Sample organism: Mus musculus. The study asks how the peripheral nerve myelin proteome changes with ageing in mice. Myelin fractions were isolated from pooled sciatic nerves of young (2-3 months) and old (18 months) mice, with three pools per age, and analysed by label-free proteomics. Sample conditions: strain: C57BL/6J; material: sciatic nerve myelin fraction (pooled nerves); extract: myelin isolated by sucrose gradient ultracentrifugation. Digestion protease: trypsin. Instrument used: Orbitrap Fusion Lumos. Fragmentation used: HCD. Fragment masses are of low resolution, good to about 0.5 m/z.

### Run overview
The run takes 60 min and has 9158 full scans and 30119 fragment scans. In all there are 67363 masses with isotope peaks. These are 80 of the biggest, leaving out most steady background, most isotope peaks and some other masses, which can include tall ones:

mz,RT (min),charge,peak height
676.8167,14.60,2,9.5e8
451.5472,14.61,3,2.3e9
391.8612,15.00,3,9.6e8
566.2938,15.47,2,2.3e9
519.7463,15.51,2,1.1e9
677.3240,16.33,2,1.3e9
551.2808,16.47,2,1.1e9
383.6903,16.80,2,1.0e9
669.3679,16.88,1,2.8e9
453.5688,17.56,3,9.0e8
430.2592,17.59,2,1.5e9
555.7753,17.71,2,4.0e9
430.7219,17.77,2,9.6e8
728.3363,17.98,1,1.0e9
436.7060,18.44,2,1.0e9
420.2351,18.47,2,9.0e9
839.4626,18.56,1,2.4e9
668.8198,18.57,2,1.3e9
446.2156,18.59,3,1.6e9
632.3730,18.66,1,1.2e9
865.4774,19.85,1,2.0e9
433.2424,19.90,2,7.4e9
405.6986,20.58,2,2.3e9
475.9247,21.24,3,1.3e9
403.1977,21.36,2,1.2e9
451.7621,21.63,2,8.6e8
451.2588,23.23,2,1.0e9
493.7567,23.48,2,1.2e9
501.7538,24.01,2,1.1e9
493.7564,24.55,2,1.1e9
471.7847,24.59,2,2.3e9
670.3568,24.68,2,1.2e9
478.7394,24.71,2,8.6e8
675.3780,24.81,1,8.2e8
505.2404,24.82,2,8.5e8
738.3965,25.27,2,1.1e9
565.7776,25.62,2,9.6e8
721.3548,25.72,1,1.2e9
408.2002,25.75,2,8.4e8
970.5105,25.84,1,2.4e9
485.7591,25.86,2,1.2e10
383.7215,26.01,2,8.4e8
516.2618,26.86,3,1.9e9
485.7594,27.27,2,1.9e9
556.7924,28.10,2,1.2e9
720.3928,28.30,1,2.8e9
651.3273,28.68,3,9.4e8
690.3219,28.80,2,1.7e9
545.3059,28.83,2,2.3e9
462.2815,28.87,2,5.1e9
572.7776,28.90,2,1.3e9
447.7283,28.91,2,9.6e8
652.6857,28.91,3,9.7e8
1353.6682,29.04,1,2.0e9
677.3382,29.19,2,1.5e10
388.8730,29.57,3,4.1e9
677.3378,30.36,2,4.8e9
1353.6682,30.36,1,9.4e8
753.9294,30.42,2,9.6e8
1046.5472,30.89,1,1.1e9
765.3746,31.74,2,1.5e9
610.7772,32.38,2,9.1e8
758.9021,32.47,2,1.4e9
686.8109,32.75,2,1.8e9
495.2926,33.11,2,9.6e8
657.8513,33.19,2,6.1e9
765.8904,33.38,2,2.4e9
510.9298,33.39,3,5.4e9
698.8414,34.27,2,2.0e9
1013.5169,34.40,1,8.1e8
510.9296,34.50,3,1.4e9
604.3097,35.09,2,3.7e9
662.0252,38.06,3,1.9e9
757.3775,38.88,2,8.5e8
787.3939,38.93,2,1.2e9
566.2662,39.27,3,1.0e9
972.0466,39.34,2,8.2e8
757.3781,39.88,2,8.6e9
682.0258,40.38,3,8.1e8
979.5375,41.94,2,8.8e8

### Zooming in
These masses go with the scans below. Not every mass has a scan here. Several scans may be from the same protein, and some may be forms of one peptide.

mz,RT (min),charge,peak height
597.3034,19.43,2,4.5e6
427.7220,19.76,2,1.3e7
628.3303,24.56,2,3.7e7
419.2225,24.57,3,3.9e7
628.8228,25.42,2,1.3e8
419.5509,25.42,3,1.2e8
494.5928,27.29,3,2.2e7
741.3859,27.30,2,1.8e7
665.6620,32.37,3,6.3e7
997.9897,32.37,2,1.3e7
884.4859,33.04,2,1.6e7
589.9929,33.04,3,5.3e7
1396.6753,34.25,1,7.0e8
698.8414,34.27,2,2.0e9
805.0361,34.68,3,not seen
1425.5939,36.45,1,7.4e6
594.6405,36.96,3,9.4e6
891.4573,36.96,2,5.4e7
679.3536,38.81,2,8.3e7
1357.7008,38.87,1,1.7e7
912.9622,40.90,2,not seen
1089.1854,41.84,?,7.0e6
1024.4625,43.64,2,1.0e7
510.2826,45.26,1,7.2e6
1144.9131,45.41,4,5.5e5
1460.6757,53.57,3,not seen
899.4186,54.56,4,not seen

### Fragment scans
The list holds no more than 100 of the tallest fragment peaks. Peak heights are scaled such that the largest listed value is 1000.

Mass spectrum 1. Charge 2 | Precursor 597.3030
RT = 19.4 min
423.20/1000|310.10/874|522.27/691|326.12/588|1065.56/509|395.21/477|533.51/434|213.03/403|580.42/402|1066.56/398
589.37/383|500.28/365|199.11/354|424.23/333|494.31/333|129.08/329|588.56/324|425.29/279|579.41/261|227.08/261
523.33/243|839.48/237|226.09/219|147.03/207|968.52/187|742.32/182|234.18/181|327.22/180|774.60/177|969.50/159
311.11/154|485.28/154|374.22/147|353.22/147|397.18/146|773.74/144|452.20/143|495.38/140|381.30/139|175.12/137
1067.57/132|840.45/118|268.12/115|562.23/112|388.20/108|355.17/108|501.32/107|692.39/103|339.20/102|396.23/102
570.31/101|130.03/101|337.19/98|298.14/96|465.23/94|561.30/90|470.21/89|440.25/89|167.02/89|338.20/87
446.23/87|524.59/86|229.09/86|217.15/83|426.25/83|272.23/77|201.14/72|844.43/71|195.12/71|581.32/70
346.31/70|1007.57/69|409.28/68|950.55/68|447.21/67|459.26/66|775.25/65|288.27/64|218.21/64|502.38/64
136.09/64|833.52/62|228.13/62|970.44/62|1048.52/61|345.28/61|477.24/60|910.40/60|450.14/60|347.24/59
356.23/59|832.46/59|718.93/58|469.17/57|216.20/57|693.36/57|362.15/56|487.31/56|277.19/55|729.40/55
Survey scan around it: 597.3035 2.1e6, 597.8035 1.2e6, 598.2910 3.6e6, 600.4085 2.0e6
Interpretation: KPEFINCQSK (confidence 0.99)
Interpreted peaks: {"y1-H2O": 129.08, "y1": 147.03, "y2-H2O": 216.20, "y2-NH3": 217.15, "b2": 226.09, "y2": 234.18, "b3-H2O": 337.19, "y3-NH3": 345.28, "b3": 355.17, "y3": 362.15, "y4": 465.23, "b4-NH3": 485.28, "y9++": 533.51, "y5-H2O": 561.30, "y5-NH3": 562.23, "y5": 579.41, "precursor-H2O++": 588.56, "y6": 692.39, "y6 iso1": 693.36, "b6": 729.40, "b7": 832.46, "y7": 839.48, "y7 iso1": 840.45, "y8-H2O": 950.55, "y8": 968.52, "y9-NH3": 1048.52, "y9": 1065.56, "y9 iso1": 1066.56}

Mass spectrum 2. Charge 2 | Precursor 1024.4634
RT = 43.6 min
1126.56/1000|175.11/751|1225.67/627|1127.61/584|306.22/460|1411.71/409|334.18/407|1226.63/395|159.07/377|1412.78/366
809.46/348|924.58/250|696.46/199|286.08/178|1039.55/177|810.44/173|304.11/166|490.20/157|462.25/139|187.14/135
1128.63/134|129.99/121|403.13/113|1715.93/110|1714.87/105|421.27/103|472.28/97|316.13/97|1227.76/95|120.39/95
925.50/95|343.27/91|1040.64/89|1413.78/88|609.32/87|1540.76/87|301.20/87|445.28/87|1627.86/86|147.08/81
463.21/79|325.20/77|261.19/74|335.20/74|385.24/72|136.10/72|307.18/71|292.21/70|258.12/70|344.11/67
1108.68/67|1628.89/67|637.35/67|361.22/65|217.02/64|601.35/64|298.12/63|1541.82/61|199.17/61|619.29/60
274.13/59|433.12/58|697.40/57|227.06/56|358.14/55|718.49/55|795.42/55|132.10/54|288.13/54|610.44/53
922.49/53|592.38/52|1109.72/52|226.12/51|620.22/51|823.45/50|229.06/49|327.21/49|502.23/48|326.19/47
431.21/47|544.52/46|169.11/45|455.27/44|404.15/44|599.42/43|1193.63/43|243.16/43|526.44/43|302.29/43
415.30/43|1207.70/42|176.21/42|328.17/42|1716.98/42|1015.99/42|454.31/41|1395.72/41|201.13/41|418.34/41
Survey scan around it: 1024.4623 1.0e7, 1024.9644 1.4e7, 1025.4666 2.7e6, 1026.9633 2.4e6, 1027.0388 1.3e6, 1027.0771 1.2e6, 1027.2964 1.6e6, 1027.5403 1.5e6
Interpretation: FWSSEWVSDDISFTWR (confidence 0.99)
Interpreted peaks: {"immonium W": 159.07, "y1": 175.11, "a2": 306.22, "b2-H2O": 316.13, "b2": 334.18, "y2-H2O": 343.27, "y2": 361.22, "b3-H2O": 403.13, "b3": 421.27, "y3-NH3": 445.28, "y3": 462.25, "b4-H2O": 490.20, "y4-NH3": 592.38, "y4": 609.32, "b5-H2O": 619.29, "b5": 637.35, "y5": 696.46, "y5 iso1": 697.40, "a6": 795.42, "y6": 809.46, "y6 iso1": 810.44, "b6": 823.45, "b7": 922.49, "y7": 924.58, "y7 iso1": 925.50, "y8": 1039.55, "y8 iso1": 1040.64, "y9": 1126.56, "y9 iso1": 1127.61, "y10-H2O": 1207.70, "y10": 1225.67, "y10 iso1": 1226.63, "y11": 1411.71, "y11 iso1": 1412.78, "y12": 1540.76, "y12 iso1": 1541.82, "y13": 1627.86, "y13 iso1": 1628.89, "y14": 1714.87, "y14 iso1": 1715.93}

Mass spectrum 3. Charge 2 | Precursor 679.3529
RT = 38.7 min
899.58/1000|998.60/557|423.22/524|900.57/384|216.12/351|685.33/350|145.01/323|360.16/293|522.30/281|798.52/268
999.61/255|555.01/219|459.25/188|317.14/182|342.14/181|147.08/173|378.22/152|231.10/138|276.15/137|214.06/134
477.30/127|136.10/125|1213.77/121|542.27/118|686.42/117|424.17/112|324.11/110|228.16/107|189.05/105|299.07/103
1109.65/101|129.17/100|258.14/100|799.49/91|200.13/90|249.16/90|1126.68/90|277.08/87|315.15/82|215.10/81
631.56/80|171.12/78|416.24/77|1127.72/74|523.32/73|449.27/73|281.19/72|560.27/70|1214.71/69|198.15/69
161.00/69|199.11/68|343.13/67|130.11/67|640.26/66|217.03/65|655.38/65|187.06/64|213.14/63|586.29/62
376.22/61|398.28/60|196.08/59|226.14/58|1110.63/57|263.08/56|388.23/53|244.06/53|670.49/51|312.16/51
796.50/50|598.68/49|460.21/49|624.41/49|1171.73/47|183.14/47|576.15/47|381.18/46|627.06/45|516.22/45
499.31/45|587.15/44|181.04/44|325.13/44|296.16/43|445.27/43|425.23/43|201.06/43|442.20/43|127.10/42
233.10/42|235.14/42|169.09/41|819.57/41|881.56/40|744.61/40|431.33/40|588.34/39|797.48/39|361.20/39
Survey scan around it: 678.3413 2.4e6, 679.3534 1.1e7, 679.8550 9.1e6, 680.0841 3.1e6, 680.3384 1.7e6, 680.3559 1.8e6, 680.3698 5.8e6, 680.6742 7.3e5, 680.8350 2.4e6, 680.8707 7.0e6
Interpretation: [+43.0058]-TSQVTLYVFEK (confidence 0.85); alternatively another sequence or form (confidence 0.15)
Interpreted peaks: {"y1-H2O": 129.17, "immonium Y": 136.10, "b1": 145.01, "y1": 147.08, "b2-H2O": 214.06, "y2-H2O": 258.14, "y2": 276.15, "b3-H2O": 342.14, "b3": 360.16, "b3 iso1": 361.20, "y3": 423.22, "y3 iso1": 424.17, "a4": 431.33, "b4-NH3": 442.20, "b4": 459.25, "b4 iso1": 460.21, "y4": 522.30, "y4 iso1": 523.32, "b5-H2O": 542.27, "y9-H2O++": 555.01, "b5": 560.27, "b6-H2O": 655.38, "y5": 685.33, "y5 iso1": 686.42, "y6": 798.52, "y6 iso1": 799.49, "y7-H2O": 881.56, "y7": 899.58, "y7 iso1": 900.57, "y8": 998.60, "y8 iso1": 999.61, "y9-NH3": 1109.65, "y9-NH3 iso1": 1110.63, "y9": 1126.68, "y9 iso1": 1127.72, "y10": 1213.77, "y10 iso1": 1214.71}

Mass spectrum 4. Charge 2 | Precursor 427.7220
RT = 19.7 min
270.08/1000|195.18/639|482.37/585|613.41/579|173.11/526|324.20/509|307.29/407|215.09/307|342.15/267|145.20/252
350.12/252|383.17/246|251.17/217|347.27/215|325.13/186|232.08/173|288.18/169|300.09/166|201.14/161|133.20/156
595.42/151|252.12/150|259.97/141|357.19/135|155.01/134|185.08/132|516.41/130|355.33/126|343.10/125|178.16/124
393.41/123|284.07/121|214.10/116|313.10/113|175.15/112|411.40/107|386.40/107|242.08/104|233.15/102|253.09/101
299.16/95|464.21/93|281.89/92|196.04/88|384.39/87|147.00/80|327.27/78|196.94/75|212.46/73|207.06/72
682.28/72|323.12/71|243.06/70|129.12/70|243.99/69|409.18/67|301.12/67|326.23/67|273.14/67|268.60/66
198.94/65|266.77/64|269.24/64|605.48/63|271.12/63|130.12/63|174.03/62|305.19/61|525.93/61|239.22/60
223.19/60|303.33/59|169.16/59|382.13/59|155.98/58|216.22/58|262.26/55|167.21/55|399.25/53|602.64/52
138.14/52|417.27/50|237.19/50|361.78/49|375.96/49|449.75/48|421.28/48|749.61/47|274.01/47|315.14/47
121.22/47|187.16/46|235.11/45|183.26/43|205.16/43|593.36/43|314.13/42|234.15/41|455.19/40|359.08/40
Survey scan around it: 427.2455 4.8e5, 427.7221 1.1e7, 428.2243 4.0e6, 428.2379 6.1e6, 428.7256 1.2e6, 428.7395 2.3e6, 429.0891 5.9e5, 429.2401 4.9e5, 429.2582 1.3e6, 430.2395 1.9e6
Interpretation: DGSIVIHN (confidence 0.99)
Interpreted peaks: {"y1": 133.20, "a2": 145.20, "b2-H2O": 155.01, "b2": 173.11, "a3": 232.08, "b3-H2O": 242.08, "b3": 259.97, "y2": 270.08, "y3": 383.17, "y4": 482.37, "y5": 595.42}

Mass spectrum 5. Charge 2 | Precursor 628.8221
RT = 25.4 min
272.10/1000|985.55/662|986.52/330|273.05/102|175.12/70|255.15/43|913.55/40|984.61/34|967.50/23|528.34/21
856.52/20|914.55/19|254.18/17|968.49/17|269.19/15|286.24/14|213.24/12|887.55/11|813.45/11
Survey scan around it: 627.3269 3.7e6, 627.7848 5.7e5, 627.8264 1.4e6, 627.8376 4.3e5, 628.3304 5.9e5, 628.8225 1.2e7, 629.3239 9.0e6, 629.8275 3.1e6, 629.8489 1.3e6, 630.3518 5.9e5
Interpretation: ERIQ[+0.9840]WVGDPR (confidence 0.95)
Interpreted peaks: {"y1": 175.12, "y2-H2O": 254.18, "y2-NH3": 255.15, "b2-NH3": 269.19, "y2 or y5++": 272.10, "b2": 286.24, "b4": 528.34, "b6": 813.45, "b8-H2O": 967.50, "b8": 985.55, "b8 iso1": 986.52}

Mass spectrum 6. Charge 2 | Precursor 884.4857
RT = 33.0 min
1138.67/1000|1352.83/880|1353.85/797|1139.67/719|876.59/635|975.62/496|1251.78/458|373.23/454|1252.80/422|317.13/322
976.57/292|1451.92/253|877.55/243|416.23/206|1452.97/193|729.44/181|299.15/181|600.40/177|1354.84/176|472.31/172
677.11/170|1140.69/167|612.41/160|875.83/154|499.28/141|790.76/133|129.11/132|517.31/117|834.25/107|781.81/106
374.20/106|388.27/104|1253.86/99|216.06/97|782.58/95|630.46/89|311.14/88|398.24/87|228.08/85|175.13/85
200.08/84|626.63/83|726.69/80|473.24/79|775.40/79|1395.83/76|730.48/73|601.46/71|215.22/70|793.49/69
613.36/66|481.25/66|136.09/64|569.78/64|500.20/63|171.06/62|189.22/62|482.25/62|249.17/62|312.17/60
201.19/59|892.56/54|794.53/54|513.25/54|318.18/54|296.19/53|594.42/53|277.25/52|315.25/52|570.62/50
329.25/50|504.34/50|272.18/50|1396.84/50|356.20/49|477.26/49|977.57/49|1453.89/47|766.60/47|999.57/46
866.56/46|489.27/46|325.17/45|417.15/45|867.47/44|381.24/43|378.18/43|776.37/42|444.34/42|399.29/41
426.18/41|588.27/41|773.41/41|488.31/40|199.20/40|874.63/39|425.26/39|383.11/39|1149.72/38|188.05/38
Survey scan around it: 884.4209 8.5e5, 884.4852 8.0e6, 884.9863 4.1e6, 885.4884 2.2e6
Interpretation: TSQVTLYVFEKVPTR (confidence 0.99)
Interpreted peaks: {"immonium Y": 136.09, "b2-H2O": 171.06, "y1": 175.13, "b2": 189.22, "b3-H2O": 299.15, "b3": 317.13, "y3-NH3": 356.20, "y3": 373.23, "y3 iso1": 374.20, "a4": 388.27, "b4-H2O": 398.24, "b4": 416.23, "b4 iso1": 417.15, "y4": 472.31, "y8++": 488.31, "a5": 489.27, "b5-H2O": 499.28, "b5": 517.31, "y5": 600.40, "y5 iso1": 601.46, "b6-H2O": 612.41, "y10++": 626.63, "b6": 630.46, "y11++": 677.11, "y6": 729.44, "y6 iso1": 730.48, "b7-H2O": 775.40, "y13++": 790.76, "b7": 793.49, "y14++": 834.25, "b8-H2O": 874.63, "precursor-H2O++": 875.83, "y7": 876.59, "y7 iso1": 877.55, "b8": 892.56, "y8": 975.62, "y8 iso1": 976.57, "y9": 1138.67, "y9 iso1": 1139.67, "y10": 1251.78, "y10 iso1": 1252.80, "y11": 1352.83, "y11 iso1": 1353.85, "b12": 1395.83, "b12 iso1": 1396.84, "y12": 1451.92, "y12 iso1": 1452.97}

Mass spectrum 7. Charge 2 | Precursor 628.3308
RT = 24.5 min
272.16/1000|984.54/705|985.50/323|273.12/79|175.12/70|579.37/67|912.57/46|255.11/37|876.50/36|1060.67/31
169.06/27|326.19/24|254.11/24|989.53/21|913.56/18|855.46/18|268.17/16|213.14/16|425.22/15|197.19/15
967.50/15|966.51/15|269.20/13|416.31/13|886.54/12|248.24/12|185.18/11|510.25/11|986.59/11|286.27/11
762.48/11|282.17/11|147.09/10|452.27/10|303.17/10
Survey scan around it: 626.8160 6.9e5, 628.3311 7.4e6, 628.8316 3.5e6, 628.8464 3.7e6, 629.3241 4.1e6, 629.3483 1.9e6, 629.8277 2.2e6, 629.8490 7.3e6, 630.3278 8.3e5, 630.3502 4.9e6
Interpretation: ERIQWVGDPR (confidence 0.90)
Interpreted peaks: {"y1": 175.12, "y2-H2O": 254.11, "y2-NH3": 255.11, "y2": 272.16, "b8": 984.54, "b8 iso1": 985.50}

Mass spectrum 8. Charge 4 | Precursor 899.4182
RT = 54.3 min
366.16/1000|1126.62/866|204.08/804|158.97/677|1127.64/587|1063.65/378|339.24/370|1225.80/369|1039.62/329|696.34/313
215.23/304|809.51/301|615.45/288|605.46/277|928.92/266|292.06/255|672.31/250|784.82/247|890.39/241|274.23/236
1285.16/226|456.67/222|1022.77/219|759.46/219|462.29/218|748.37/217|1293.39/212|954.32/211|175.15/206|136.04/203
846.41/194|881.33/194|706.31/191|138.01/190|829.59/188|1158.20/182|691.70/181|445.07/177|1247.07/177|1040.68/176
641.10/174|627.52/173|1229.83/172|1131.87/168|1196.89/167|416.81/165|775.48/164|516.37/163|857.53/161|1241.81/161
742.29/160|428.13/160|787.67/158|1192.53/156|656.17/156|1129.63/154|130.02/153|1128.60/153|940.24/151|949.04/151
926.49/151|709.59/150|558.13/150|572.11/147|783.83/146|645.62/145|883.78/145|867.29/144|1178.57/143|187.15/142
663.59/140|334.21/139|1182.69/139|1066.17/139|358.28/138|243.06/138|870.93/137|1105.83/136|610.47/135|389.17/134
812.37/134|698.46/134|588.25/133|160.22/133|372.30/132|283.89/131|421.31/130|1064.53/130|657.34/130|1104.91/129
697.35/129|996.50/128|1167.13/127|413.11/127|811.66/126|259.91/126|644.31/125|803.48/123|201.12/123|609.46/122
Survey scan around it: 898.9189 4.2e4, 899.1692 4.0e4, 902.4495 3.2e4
Interpretation: EIYGAVGSQVTLHCSFWSSEWVSDDISFTWR with an M+2 precursor (confidence 0.90)
Interpreted peaks: {"immonium Y": 136.04, "y1": 175.15, "a2": 215.23, "y3": 462.29, "b5-H2O": 516.37, "y4": 609.46, "y5": 696.34, "y5 iso1": 697.35, "b8-H2O": 759.46, "y6": 809.51, "b17++": 940.24, "y8": 1039.62, "y8 iso1": 1040.68, "y28+++": 1063.65, "y9": 1126.62, "y9 iso1": 1127.64, "y10": 1225.80}

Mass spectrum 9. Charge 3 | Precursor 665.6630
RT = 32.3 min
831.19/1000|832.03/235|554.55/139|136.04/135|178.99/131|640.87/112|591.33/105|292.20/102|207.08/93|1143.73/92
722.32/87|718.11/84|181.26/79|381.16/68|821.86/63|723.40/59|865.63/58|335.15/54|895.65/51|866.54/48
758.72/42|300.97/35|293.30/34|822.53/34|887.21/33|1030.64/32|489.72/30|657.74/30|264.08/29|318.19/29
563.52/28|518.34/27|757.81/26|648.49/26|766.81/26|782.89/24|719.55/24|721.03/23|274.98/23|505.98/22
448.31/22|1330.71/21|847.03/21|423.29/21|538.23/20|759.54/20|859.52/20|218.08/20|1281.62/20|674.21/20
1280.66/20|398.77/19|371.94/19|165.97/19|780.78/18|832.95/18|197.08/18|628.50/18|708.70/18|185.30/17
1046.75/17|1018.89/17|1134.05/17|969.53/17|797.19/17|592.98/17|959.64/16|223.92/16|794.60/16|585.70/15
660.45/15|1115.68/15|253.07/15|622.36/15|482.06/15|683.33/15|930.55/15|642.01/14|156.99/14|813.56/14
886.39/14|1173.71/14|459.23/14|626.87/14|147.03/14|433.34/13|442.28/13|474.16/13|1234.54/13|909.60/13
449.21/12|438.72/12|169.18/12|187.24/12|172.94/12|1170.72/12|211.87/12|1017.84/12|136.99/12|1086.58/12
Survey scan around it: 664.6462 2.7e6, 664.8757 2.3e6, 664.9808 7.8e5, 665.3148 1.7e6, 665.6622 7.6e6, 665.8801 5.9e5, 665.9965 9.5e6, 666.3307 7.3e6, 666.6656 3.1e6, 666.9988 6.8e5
Interpretation: [+43.0058]-YQPEGGRDAISIFHYAK (confidence 0.90)
Interpreted peaks: {"immonium Y": 136.04, "a1": 178.99, "b1": 207.08, "b2-NH3": 318.19, "b2": 335.15, "y3": 381.16, "y8++": 489.72, "y4": 518.34, "y15+++": 554.55, "y16-H2O+++ or y16-NH3+++": 591.33, "y13++": 718.11, "y15++ or b7": 831.19, "y7": 865.63, "b12": 1330.71}

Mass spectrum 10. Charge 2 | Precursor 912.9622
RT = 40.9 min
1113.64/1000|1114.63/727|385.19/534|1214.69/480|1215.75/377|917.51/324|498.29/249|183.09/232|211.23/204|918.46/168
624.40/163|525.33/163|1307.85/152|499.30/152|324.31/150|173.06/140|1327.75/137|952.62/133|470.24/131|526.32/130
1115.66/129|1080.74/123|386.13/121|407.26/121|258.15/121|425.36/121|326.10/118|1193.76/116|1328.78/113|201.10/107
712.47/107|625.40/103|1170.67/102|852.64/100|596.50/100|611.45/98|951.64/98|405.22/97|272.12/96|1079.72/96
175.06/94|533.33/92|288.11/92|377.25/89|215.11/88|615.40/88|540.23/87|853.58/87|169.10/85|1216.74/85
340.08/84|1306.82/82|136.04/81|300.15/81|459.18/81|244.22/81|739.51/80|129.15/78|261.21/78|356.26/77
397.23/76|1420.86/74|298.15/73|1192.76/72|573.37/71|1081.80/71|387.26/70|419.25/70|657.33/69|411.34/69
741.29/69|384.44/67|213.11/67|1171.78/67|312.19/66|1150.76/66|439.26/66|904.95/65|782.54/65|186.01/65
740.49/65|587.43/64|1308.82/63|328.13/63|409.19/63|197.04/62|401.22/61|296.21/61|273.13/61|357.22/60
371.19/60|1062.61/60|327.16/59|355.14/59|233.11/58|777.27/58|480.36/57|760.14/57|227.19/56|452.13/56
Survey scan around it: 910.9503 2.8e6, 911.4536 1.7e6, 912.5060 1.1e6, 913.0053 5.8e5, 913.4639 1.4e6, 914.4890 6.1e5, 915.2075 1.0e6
Interpretation: [+43.0058]-EDPLLTPVPASENPFR (confidence 0.90)
Interpreted peaks: {"b1": 173.06, "y1": 175.06, "b2": 288.11, "b3": 385.19, "b3 iso1": 386.13, "y3-H2O": 401.22, "y3": 419.25, "a4": 470.24, "b4-H2O": 480.36, "b4": 498.29, "y4": 533.33, "b5": 611.45, "b6": 712.47, "y8": 917.51, "y8 iso1": 918.46, "y10": 1113.64, "y10 iso1": 1114.63, "y11": 1214.69, "y11 iso1": 1215.75, "y12": 1327.75, "y12 iso1": 1328.78}

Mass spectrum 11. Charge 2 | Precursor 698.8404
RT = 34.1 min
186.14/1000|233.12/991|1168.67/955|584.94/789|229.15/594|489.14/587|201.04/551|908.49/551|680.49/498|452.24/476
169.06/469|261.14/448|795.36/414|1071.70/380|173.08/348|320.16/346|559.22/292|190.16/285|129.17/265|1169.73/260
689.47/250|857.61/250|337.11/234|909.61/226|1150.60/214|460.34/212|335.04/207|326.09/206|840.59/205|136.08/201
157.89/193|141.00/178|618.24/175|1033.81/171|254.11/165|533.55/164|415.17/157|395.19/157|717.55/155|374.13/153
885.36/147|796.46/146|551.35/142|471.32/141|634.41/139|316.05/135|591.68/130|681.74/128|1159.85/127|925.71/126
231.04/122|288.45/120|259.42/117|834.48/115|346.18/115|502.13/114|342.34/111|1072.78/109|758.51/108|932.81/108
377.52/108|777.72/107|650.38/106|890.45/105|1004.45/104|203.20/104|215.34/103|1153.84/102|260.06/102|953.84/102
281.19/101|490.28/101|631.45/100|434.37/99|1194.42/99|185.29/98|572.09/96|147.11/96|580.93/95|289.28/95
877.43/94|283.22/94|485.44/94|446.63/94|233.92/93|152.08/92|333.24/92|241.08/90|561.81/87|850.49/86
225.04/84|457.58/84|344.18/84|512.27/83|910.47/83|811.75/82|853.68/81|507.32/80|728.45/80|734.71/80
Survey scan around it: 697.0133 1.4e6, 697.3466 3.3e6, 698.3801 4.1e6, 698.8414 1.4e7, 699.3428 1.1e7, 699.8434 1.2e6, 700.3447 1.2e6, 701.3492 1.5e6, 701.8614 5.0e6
Interpretation: [+43.0058]-GQPYIDEVGTFK (confidence 0.90)
Interpreted peaks: {"y1-H2O": 129.17, "immonium Y": 136.08, "y1": 147.11, "a2": 201.04, "b2": 229.15, "b3": 326.09, "y3": 395.19, "y4": 452.24, "b4-H2O": 471.32, "b4": 489.14, "b4 iso1": 490.28, "y5": 551.35, "y10++": 584.94, "y6": 680.49, "b6": 717.55, "y7": 795.36, "y7 iso1": 796.46, "y8": 908.49, "y8 iso1": 909.61, "y9": 1071.70, "y9 iso1": 1072.78, "y10": 1168.67, "y10 iso1": 1169.73}

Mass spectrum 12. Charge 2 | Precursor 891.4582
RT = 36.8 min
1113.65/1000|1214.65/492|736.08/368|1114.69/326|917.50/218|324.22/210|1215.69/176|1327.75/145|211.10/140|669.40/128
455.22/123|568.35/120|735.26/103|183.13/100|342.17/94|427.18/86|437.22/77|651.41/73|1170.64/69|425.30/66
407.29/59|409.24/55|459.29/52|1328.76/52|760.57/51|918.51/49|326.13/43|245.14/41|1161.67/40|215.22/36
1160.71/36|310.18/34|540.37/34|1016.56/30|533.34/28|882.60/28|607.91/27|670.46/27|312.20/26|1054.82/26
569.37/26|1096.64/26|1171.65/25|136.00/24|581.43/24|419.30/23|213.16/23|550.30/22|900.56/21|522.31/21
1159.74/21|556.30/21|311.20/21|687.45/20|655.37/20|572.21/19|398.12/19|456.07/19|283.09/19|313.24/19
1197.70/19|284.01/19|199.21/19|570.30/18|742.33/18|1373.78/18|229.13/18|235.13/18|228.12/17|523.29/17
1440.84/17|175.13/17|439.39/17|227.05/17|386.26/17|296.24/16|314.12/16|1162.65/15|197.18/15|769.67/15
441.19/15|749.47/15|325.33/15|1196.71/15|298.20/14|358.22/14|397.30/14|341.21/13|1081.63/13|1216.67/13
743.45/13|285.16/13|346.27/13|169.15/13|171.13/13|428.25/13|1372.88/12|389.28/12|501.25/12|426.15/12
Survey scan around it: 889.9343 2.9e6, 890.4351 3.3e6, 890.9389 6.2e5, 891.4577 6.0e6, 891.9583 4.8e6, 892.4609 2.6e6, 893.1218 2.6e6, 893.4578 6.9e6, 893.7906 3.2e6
Against scan 10, this peptide measures about 43.01 Da lighter. The peaks in common include that scan's y3, y4, y8, y10, y11 and y12. Shifted by that mass: that scan's b2 to 245.14, b3 to 342.17, b4 to 455.22, b5 to 568.35, b6 to 669.40.
Interpretation: EDPLLTPVPASENPFR (confidence 0.99)
Interpreted peaks: {"b2": 245.14, "b3-H2O": 324.22, "b3": 342.17, "y3": 419.30, "a4": 427.18, "b4-H2O": 437.22, "b4": 455.22, "b4 iso1": 456.07, "y8++": 459.29, "y4": 533.34, "a5": 540.37, "b5-H2O": 550.30, "b5": 568.35, "b5 iso1": 569.37, "y11++": 607.91, "b6-H2O": 651.41, "b6": 669.40, "b6 iso1": 670.46, "precursor-H2O++": 882.60, "y8-NH3": 900.56, "y8": 917.50, "y8 iso1": 918.51, "y9": 1016.56, "y10-NH3": 1096.64, "y10": 1113.65, "y10 iso1": 1114.69, "y11": 1214.65, "y11 iso1": 1215.69, "y12": 1327.75, "y12 iso1": 1328.76}

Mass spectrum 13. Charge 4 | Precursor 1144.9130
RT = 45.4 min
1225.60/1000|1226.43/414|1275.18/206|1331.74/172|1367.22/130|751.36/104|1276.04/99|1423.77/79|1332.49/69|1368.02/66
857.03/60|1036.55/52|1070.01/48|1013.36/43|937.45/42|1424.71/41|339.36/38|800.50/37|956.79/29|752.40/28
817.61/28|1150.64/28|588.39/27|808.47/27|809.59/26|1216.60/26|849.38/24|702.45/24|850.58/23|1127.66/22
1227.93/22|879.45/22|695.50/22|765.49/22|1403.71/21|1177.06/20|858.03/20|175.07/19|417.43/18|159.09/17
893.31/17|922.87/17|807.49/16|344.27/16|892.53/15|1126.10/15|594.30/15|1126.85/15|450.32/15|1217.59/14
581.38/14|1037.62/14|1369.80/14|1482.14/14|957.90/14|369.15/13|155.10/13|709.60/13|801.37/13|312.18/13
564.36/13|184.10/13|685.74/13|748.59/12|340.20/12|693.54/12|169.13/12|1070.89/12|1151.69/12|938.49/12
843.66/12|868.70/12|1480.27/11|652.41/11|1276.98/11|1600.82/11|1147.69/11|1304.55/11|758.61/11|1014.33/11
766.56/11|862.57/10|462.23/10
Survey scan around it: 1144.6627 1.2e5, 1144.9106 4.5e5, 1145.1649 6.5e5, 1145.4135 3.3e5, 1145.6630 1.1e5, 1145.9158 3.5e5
Interpretation: VEDPFYWVNPGVLTLIALVPTILLQVSVGLVFLFLQHRLR with an M+1 precursor (confidence 0.45); alternatively VEDPFYWVNPGVLTLIALVPTILLQ[+0.9840]VSVGLVFLFLQHRLR (confidence 0.30); alternatively VEDPFYWVNPGVLTLIALVPTILLQVSVGLVFLFLQ[+0.9840]HRLR (confidence 0.20)
A deamidated peptide is hard to tell from a heavier isotope of the unmodified one.
Interpreted peaks, assuming the first: {"b5": 588.39, "b12++": 702.45, "b6": 751.36, "b6 iso1": 752.40, "b7": 937.45, "b7 iso1": 938.49, "y16++": 956.79, "y17++": 1013.36, "b8": 1036.55, "b8 iso1": 1037.62, "b9": 1150.64, "b9 iso1": 1151.69, "y20++": 1177.06, "y21++": 1225.60, "y22++": 1275.18, "y23++": 1331.74, "y24++": 1367.22, "b12": 1403.71}

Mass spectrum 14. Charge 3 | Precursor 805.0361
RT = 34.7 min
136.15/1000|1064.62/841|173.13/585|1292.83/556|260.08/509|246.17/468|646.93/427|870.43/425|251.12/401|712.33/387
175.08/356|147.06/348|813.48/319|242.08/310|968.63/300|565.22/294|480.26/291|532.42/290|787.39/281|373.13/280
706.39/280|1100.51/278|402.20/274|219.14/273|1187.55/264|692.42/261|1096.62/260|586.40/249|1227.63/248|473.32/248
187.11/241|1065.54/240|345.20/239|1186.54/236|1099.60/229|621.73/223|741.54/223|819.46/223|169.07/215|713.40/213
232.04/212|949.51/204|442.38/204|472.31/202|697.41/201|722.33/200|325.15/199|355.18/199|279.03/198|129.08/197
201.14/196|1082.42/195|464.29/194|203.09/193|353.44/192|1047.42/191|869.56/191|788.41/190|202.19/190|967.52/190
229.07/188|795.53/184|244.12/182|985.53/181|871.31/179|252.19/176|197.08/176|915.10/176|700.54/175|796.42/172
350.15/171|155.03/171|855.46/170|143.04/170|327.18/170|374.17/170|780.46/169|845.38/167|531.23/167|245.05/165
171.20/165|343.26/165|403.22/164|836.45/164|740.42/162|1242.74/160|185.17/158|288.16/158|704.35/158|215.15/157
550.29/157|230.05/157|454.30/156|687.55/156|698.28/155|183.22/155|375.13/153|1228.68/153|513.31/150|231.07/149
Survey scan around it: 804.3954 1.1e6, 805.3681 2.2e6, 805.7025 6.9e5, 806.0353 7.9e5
Interpretation: DGSIVIHNLDYSDNGTFTCDVK (confidence 0.99)
Interpreted peaks: {"y1-H2O": 129.08, "immonium Y": 136.15, "y1": 147.06, "b2-H2O": 155.03, "b2": 173.13, "b3-H2O": 242.08, "y2": 246.17, "b3": 260.08, "a4": 345.20, "b4-H2O": 355.18, "b4": 373.13, "y4": 464.29, "b5": 472.31, "y5": 565.22, "b7-H2O": 704.35, "y6": 712.33, "y6 iso1": 713.40, "b7": 722.33, "y7": 813.48, "b8": 836.45, "y8": 870.43, "y8 iso1": 871.31, "y16++": 915.10, "b9": 949.51, "b10": 1064.62, "b10 iso1": 1065.54, "y10-NH3": 1082.42, "y10": 1099.60, "y11": 1186.54, "b11": 1227.63, "b11 iso1": 1228.68}

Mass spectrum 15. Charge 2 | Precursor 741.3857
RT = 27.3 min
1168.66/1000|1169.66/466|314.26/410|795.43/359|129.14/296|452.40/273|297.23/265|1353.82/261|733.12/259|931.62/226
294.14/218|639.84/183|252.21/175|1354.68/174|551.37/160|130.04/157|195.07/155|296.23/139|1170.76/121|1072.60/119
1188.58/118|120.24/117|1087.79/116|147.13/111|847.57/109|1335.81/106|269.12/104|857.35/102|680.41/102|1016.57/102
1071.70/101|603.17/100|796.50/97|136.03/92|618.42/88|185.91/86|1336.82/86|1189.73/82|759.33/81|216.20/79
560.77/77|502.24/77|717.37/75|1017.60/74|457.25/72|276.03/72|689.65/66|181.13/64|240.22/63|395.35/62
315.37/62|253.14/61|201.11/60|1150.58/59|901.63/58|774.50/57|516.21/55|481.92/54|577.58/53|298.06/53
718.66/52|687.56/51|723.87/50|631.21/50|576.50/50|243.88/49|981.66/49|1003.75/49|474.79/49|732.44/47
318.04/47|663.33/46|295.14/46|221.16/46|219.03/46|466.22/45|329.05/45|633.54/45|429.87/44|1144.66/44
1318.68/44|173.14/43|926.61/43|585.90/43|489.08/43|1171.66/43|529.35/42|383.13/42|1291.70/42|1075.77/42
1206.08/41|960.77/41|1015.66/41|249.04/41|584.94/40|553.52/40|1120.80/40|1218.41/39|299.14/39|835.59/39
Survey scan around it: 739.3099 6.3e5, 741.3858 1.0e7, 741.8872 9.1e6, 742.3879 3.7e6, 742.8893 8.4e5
Against scan 11, the neutral mass is about 85.09 Da heavier. Shared peaks include scan 11's y1, y3, y4, y5, y6, y7, y9 and y10. Moved by the same mass: that scan's b2 to 314.26 (b3 here).
Interpretation: KGQPYIDEVGTFK (confidence 0.99)
Interpreted peaks: {"immonium F": 120.24, "y1-H2O": 129.14, "immonium Y": 136.03, "y1": 147.13, "y2": 294.14, "b3-H2O": 296.23, "b3-NH3": 297.23, "b3": 314.26, "y3": 395.35, "y4": 452.40, "y5": 551.37, "y6-NH3": 663.33, "y6": 680.41, "b6": 687.56, "a7": 774.50, "y7": 795.43, "y7 iso1": 796.50, "b8": 931.62, "y9": 1071.70, "b10": 1087.79, "y10-H2O": 1150.58, "y10": 1168.66, "y10 iso1": 1169.66, "b11": 1188.58, "b11 iso1": 1189.73, "b12-NH3": 1318.68, "b12": 1335.81, "b12 iso1": 1336.82, "y12": 1353.82, "y12 iso1": 1354.68}

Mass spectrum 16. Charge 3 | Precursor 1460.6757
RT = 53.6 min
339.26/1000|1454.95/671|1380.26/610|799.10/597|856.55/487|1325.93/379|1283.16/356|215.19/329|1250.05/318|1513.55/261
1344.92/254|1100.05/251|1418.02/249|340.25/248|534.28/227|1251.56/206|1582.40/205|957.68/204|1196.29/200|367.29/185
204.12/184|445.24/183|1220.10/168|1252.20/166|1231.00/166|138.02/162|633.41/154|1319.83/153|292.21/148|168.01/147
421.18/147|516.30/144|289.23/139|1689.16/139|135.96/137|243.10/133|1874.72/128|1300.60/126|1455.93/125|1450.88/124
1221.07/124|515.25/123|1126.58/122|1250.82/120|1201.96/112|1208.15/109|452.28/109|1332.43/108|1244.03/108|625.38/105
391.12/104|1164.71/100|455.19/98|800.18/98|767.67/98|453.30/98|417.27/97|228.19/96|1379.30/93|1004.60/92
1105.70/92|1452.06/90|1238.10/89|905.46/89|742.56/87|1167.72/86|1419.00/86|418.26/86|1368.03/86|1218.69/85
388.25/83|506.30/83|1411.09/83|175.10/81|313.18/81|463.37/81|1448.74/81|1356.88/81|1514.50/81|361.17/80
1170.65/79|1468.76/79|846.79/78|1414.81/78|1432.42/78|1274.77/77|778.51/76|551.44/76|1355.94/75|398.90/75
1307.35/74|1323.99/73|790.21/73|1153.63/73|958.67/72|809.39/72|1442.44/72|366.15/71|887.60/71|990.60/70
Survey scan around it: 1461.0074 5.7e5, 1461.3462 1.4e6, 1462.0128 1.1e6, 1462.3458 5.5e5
Interpretation: EIYGAVGSQVTLHCSFWSSEWVSDDISFTWRYQPEGGR (confidence 0.99)
Interpreted peaks: {"immonium Y": 135.96, "y1": 175.10, "a2": 215.19, "b2": 243.10, "y3": 289.23, "b3-H2O": 388.25, "b4-H2O": 445.24, "b4": 463.37, "a5": 506.30, "y5": 515.25, "b5-H2O": 516.30, "b5": 534.28, "y10++ or y6-H2O": 625.38, "b6": 633.41, "y12++": 742.56, "y13++": 799.10, "b16++": 846.79, "y14++": 856.55, "b9-H2O": 887.60, "b9": 905.46, "y16++": 957.68, "b10": 1004.60, "y18++": 1100.05, "b11": 1105.70, "y19++": 1164.71, "y20++": 1208.15, "b12": 1218.69, "y31+++": 1231.00, "y32+++": 1250.05, "y21++": 1251.56, "y33+++": 1283.16, "y35+++": 1325.93, "y22++": 1344.92, "b13": 1355.94, "y36+++": 1380.26, "y23++ or y37+++": 1418.02, "precursor-H2O+++": 1454.95, "y25++": 1513.55, "y28++": 1689.16, "y32++": 1874.72}

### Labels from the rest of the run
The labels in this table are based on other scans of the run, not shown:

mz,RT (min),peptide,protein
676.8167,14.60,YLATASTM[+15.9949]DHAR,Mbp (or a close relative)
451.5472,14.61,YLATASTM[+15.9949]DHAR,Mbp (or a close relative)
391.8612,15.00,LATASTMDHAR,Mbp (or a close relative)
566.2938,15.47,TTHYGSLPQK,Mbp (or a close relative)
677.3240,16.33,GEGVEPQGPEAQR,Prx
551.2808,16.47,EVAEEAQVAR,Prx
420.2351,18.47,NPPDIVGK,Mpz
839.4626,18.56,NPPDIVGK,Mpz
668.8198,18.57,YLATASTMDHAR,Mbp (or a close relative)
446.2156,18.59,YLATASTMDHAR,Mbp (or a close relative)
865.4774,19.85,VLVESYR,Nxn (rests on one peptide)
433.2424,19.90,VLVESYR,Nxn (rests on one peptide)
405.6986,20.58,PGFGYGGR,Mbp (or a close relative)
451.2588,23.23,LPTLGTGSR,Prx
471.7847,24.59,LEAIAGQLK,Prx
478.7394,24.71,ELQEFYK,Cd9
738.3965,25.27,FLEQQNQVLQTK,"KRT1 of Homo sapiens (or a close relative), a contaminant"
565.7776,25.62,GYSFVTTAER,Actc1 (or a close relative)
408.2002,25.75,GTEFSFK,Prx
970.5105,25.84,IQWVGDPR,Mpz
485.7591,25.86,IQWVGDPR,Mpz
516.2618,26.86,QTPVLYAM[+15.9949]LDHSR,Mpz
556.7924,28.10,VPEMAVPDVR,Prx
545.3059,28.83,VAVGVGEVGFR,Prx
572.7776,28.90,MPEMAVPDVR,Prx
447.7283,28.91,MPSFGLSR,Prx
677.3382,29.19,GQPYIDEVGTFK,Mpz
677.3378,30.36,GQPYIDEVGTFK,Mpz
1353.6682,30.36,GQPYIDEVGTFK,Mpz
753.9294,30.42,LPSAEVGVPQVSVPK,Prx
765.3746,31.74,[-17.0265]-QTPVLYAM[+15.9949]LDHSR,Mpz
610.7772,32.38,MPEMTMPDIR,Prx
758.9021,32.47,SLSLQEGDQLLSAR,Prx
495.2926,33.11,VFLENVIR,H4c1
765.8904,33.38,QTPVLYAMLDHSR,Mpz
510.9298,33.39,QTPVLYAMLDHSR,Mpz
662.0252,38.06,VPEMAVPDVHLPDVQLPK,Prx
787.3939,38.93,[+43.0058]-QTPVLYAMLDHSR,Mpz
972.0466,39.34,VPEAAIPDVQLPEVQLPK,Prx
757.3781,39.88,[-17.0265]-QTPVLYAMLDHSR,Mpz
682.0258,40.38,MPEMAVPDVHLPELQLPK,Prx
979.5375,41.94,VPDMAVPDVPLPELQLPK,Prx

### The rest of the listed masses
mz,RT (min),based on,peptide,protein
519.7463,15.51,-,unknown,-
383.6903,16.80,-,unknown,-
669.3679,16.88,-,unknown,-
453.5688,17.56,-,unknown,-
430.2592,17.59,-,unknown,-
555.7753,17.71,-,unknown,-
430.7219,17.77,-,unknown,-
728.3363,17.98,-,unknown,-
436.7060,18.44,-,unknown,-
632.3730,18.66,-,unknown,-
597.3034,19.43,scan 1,KPEFINCQSK,Stxbp6
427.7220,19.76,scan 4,DGSIVIHN,Mpz
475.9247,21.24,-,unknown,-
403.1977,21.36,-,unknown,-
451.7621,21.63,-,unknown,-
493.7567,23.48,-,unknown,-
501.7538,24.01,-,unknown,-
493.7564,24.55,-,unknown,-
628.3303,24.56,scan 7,ERIQWVGDPR,Mpz
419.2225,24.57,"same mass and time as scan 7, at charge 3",ERIQWVGDPR,Mpz
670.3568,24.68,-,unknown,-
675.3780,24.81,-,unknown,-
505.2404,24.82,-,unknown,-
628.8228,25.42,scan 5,ERIQ[+0.9840]WVGDPR,Mpz
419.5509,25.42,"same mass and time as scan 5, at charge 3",ERIQ[+0.9840]WVGDPR,Mpz
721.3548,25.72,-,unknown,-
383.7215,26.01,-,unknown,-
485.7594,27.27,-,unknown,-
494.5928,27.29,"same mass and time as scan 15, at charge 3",KGQPYIDEVGTFK,Mpz
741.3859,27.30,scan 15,KGQPYIDEVGTFK,Mpz
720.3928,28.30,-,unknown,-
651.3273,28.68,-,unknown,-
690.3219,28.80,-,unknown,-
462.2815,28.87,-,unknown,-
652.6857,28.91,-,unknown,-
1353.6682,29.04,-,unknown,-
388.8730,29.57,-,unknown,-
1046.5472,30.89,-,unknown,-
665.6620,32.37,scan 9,[+43.0058]-YQPEGGRDAISIFHYAK,Mpz
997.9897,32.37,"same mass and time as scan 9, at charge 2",[+43.0058]-YQPEGGRDAISIFHYAK,Mpz
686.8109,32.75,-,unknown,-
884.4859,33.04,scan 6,TSQVTLYVFEKVPTR,Mpz
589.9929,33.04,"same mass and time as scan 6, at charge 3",TSQVTLYVFEKVPTR,Mpz
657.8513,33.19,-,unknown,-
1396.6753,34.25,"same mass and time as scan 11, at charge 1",[+43.0058]-GQPYIDEVGTFK,Mpz
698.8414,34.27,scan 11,[+43.0058]-GQPYIDEVGTFK,Mpz
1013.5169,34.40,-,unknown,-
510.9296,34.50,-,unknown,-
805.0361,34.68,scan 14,DGSIVIHNLDYSDNGTFTCDVK,Mpz
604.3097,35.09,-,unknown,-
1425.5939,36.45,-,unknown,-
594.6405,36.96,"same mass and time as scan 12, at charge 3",EDPLLTPVPASENPFR,Gng2
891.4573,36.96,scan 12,EDPLLTPVPASENPFR,Gng2
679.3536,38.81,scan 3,[+43.0058]-TSQVTLYVFEK,Mpz
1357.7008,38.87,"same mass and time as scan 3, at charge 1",[+43.0058]-TSQVTLYVFEK,Mpz
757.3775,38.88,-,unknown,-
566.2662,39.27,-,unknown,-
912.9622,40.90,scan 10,[+43.0058]-EDPLLTPVPASENPFR,Gng2
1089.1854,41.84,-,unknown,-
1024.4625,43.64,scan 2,FWSSEWVSDDISFTWR,Mpz
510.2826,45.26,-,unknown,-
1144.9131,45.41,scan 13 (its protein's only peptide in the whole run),VEDPFYWVNPGVLTLIALVPTILLQVSVGLVFLFLQHRLR with an M+1 precursor (uncertain),Mog (rests on one peptide)
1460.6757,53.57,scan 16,EIYGAVGSQVTLHCSFWSSEWVSDDISFTWRYQPEGGR,Mpz
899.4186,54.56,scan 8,EIYGAVGSQVTLHCSFWSSEWVSDDISFTWR with an M+2 precursor,Mpz

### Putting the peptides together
- Scans 2, 3, 4, 5, 6, 7, 8, 9, 11, 14, 15 and 16: 11 peptides of Myelin protein P0 (Mpz, A0A5F8MPM4). These scans cover residues 37-106, 109-130 and 139-153 of its 312 residues.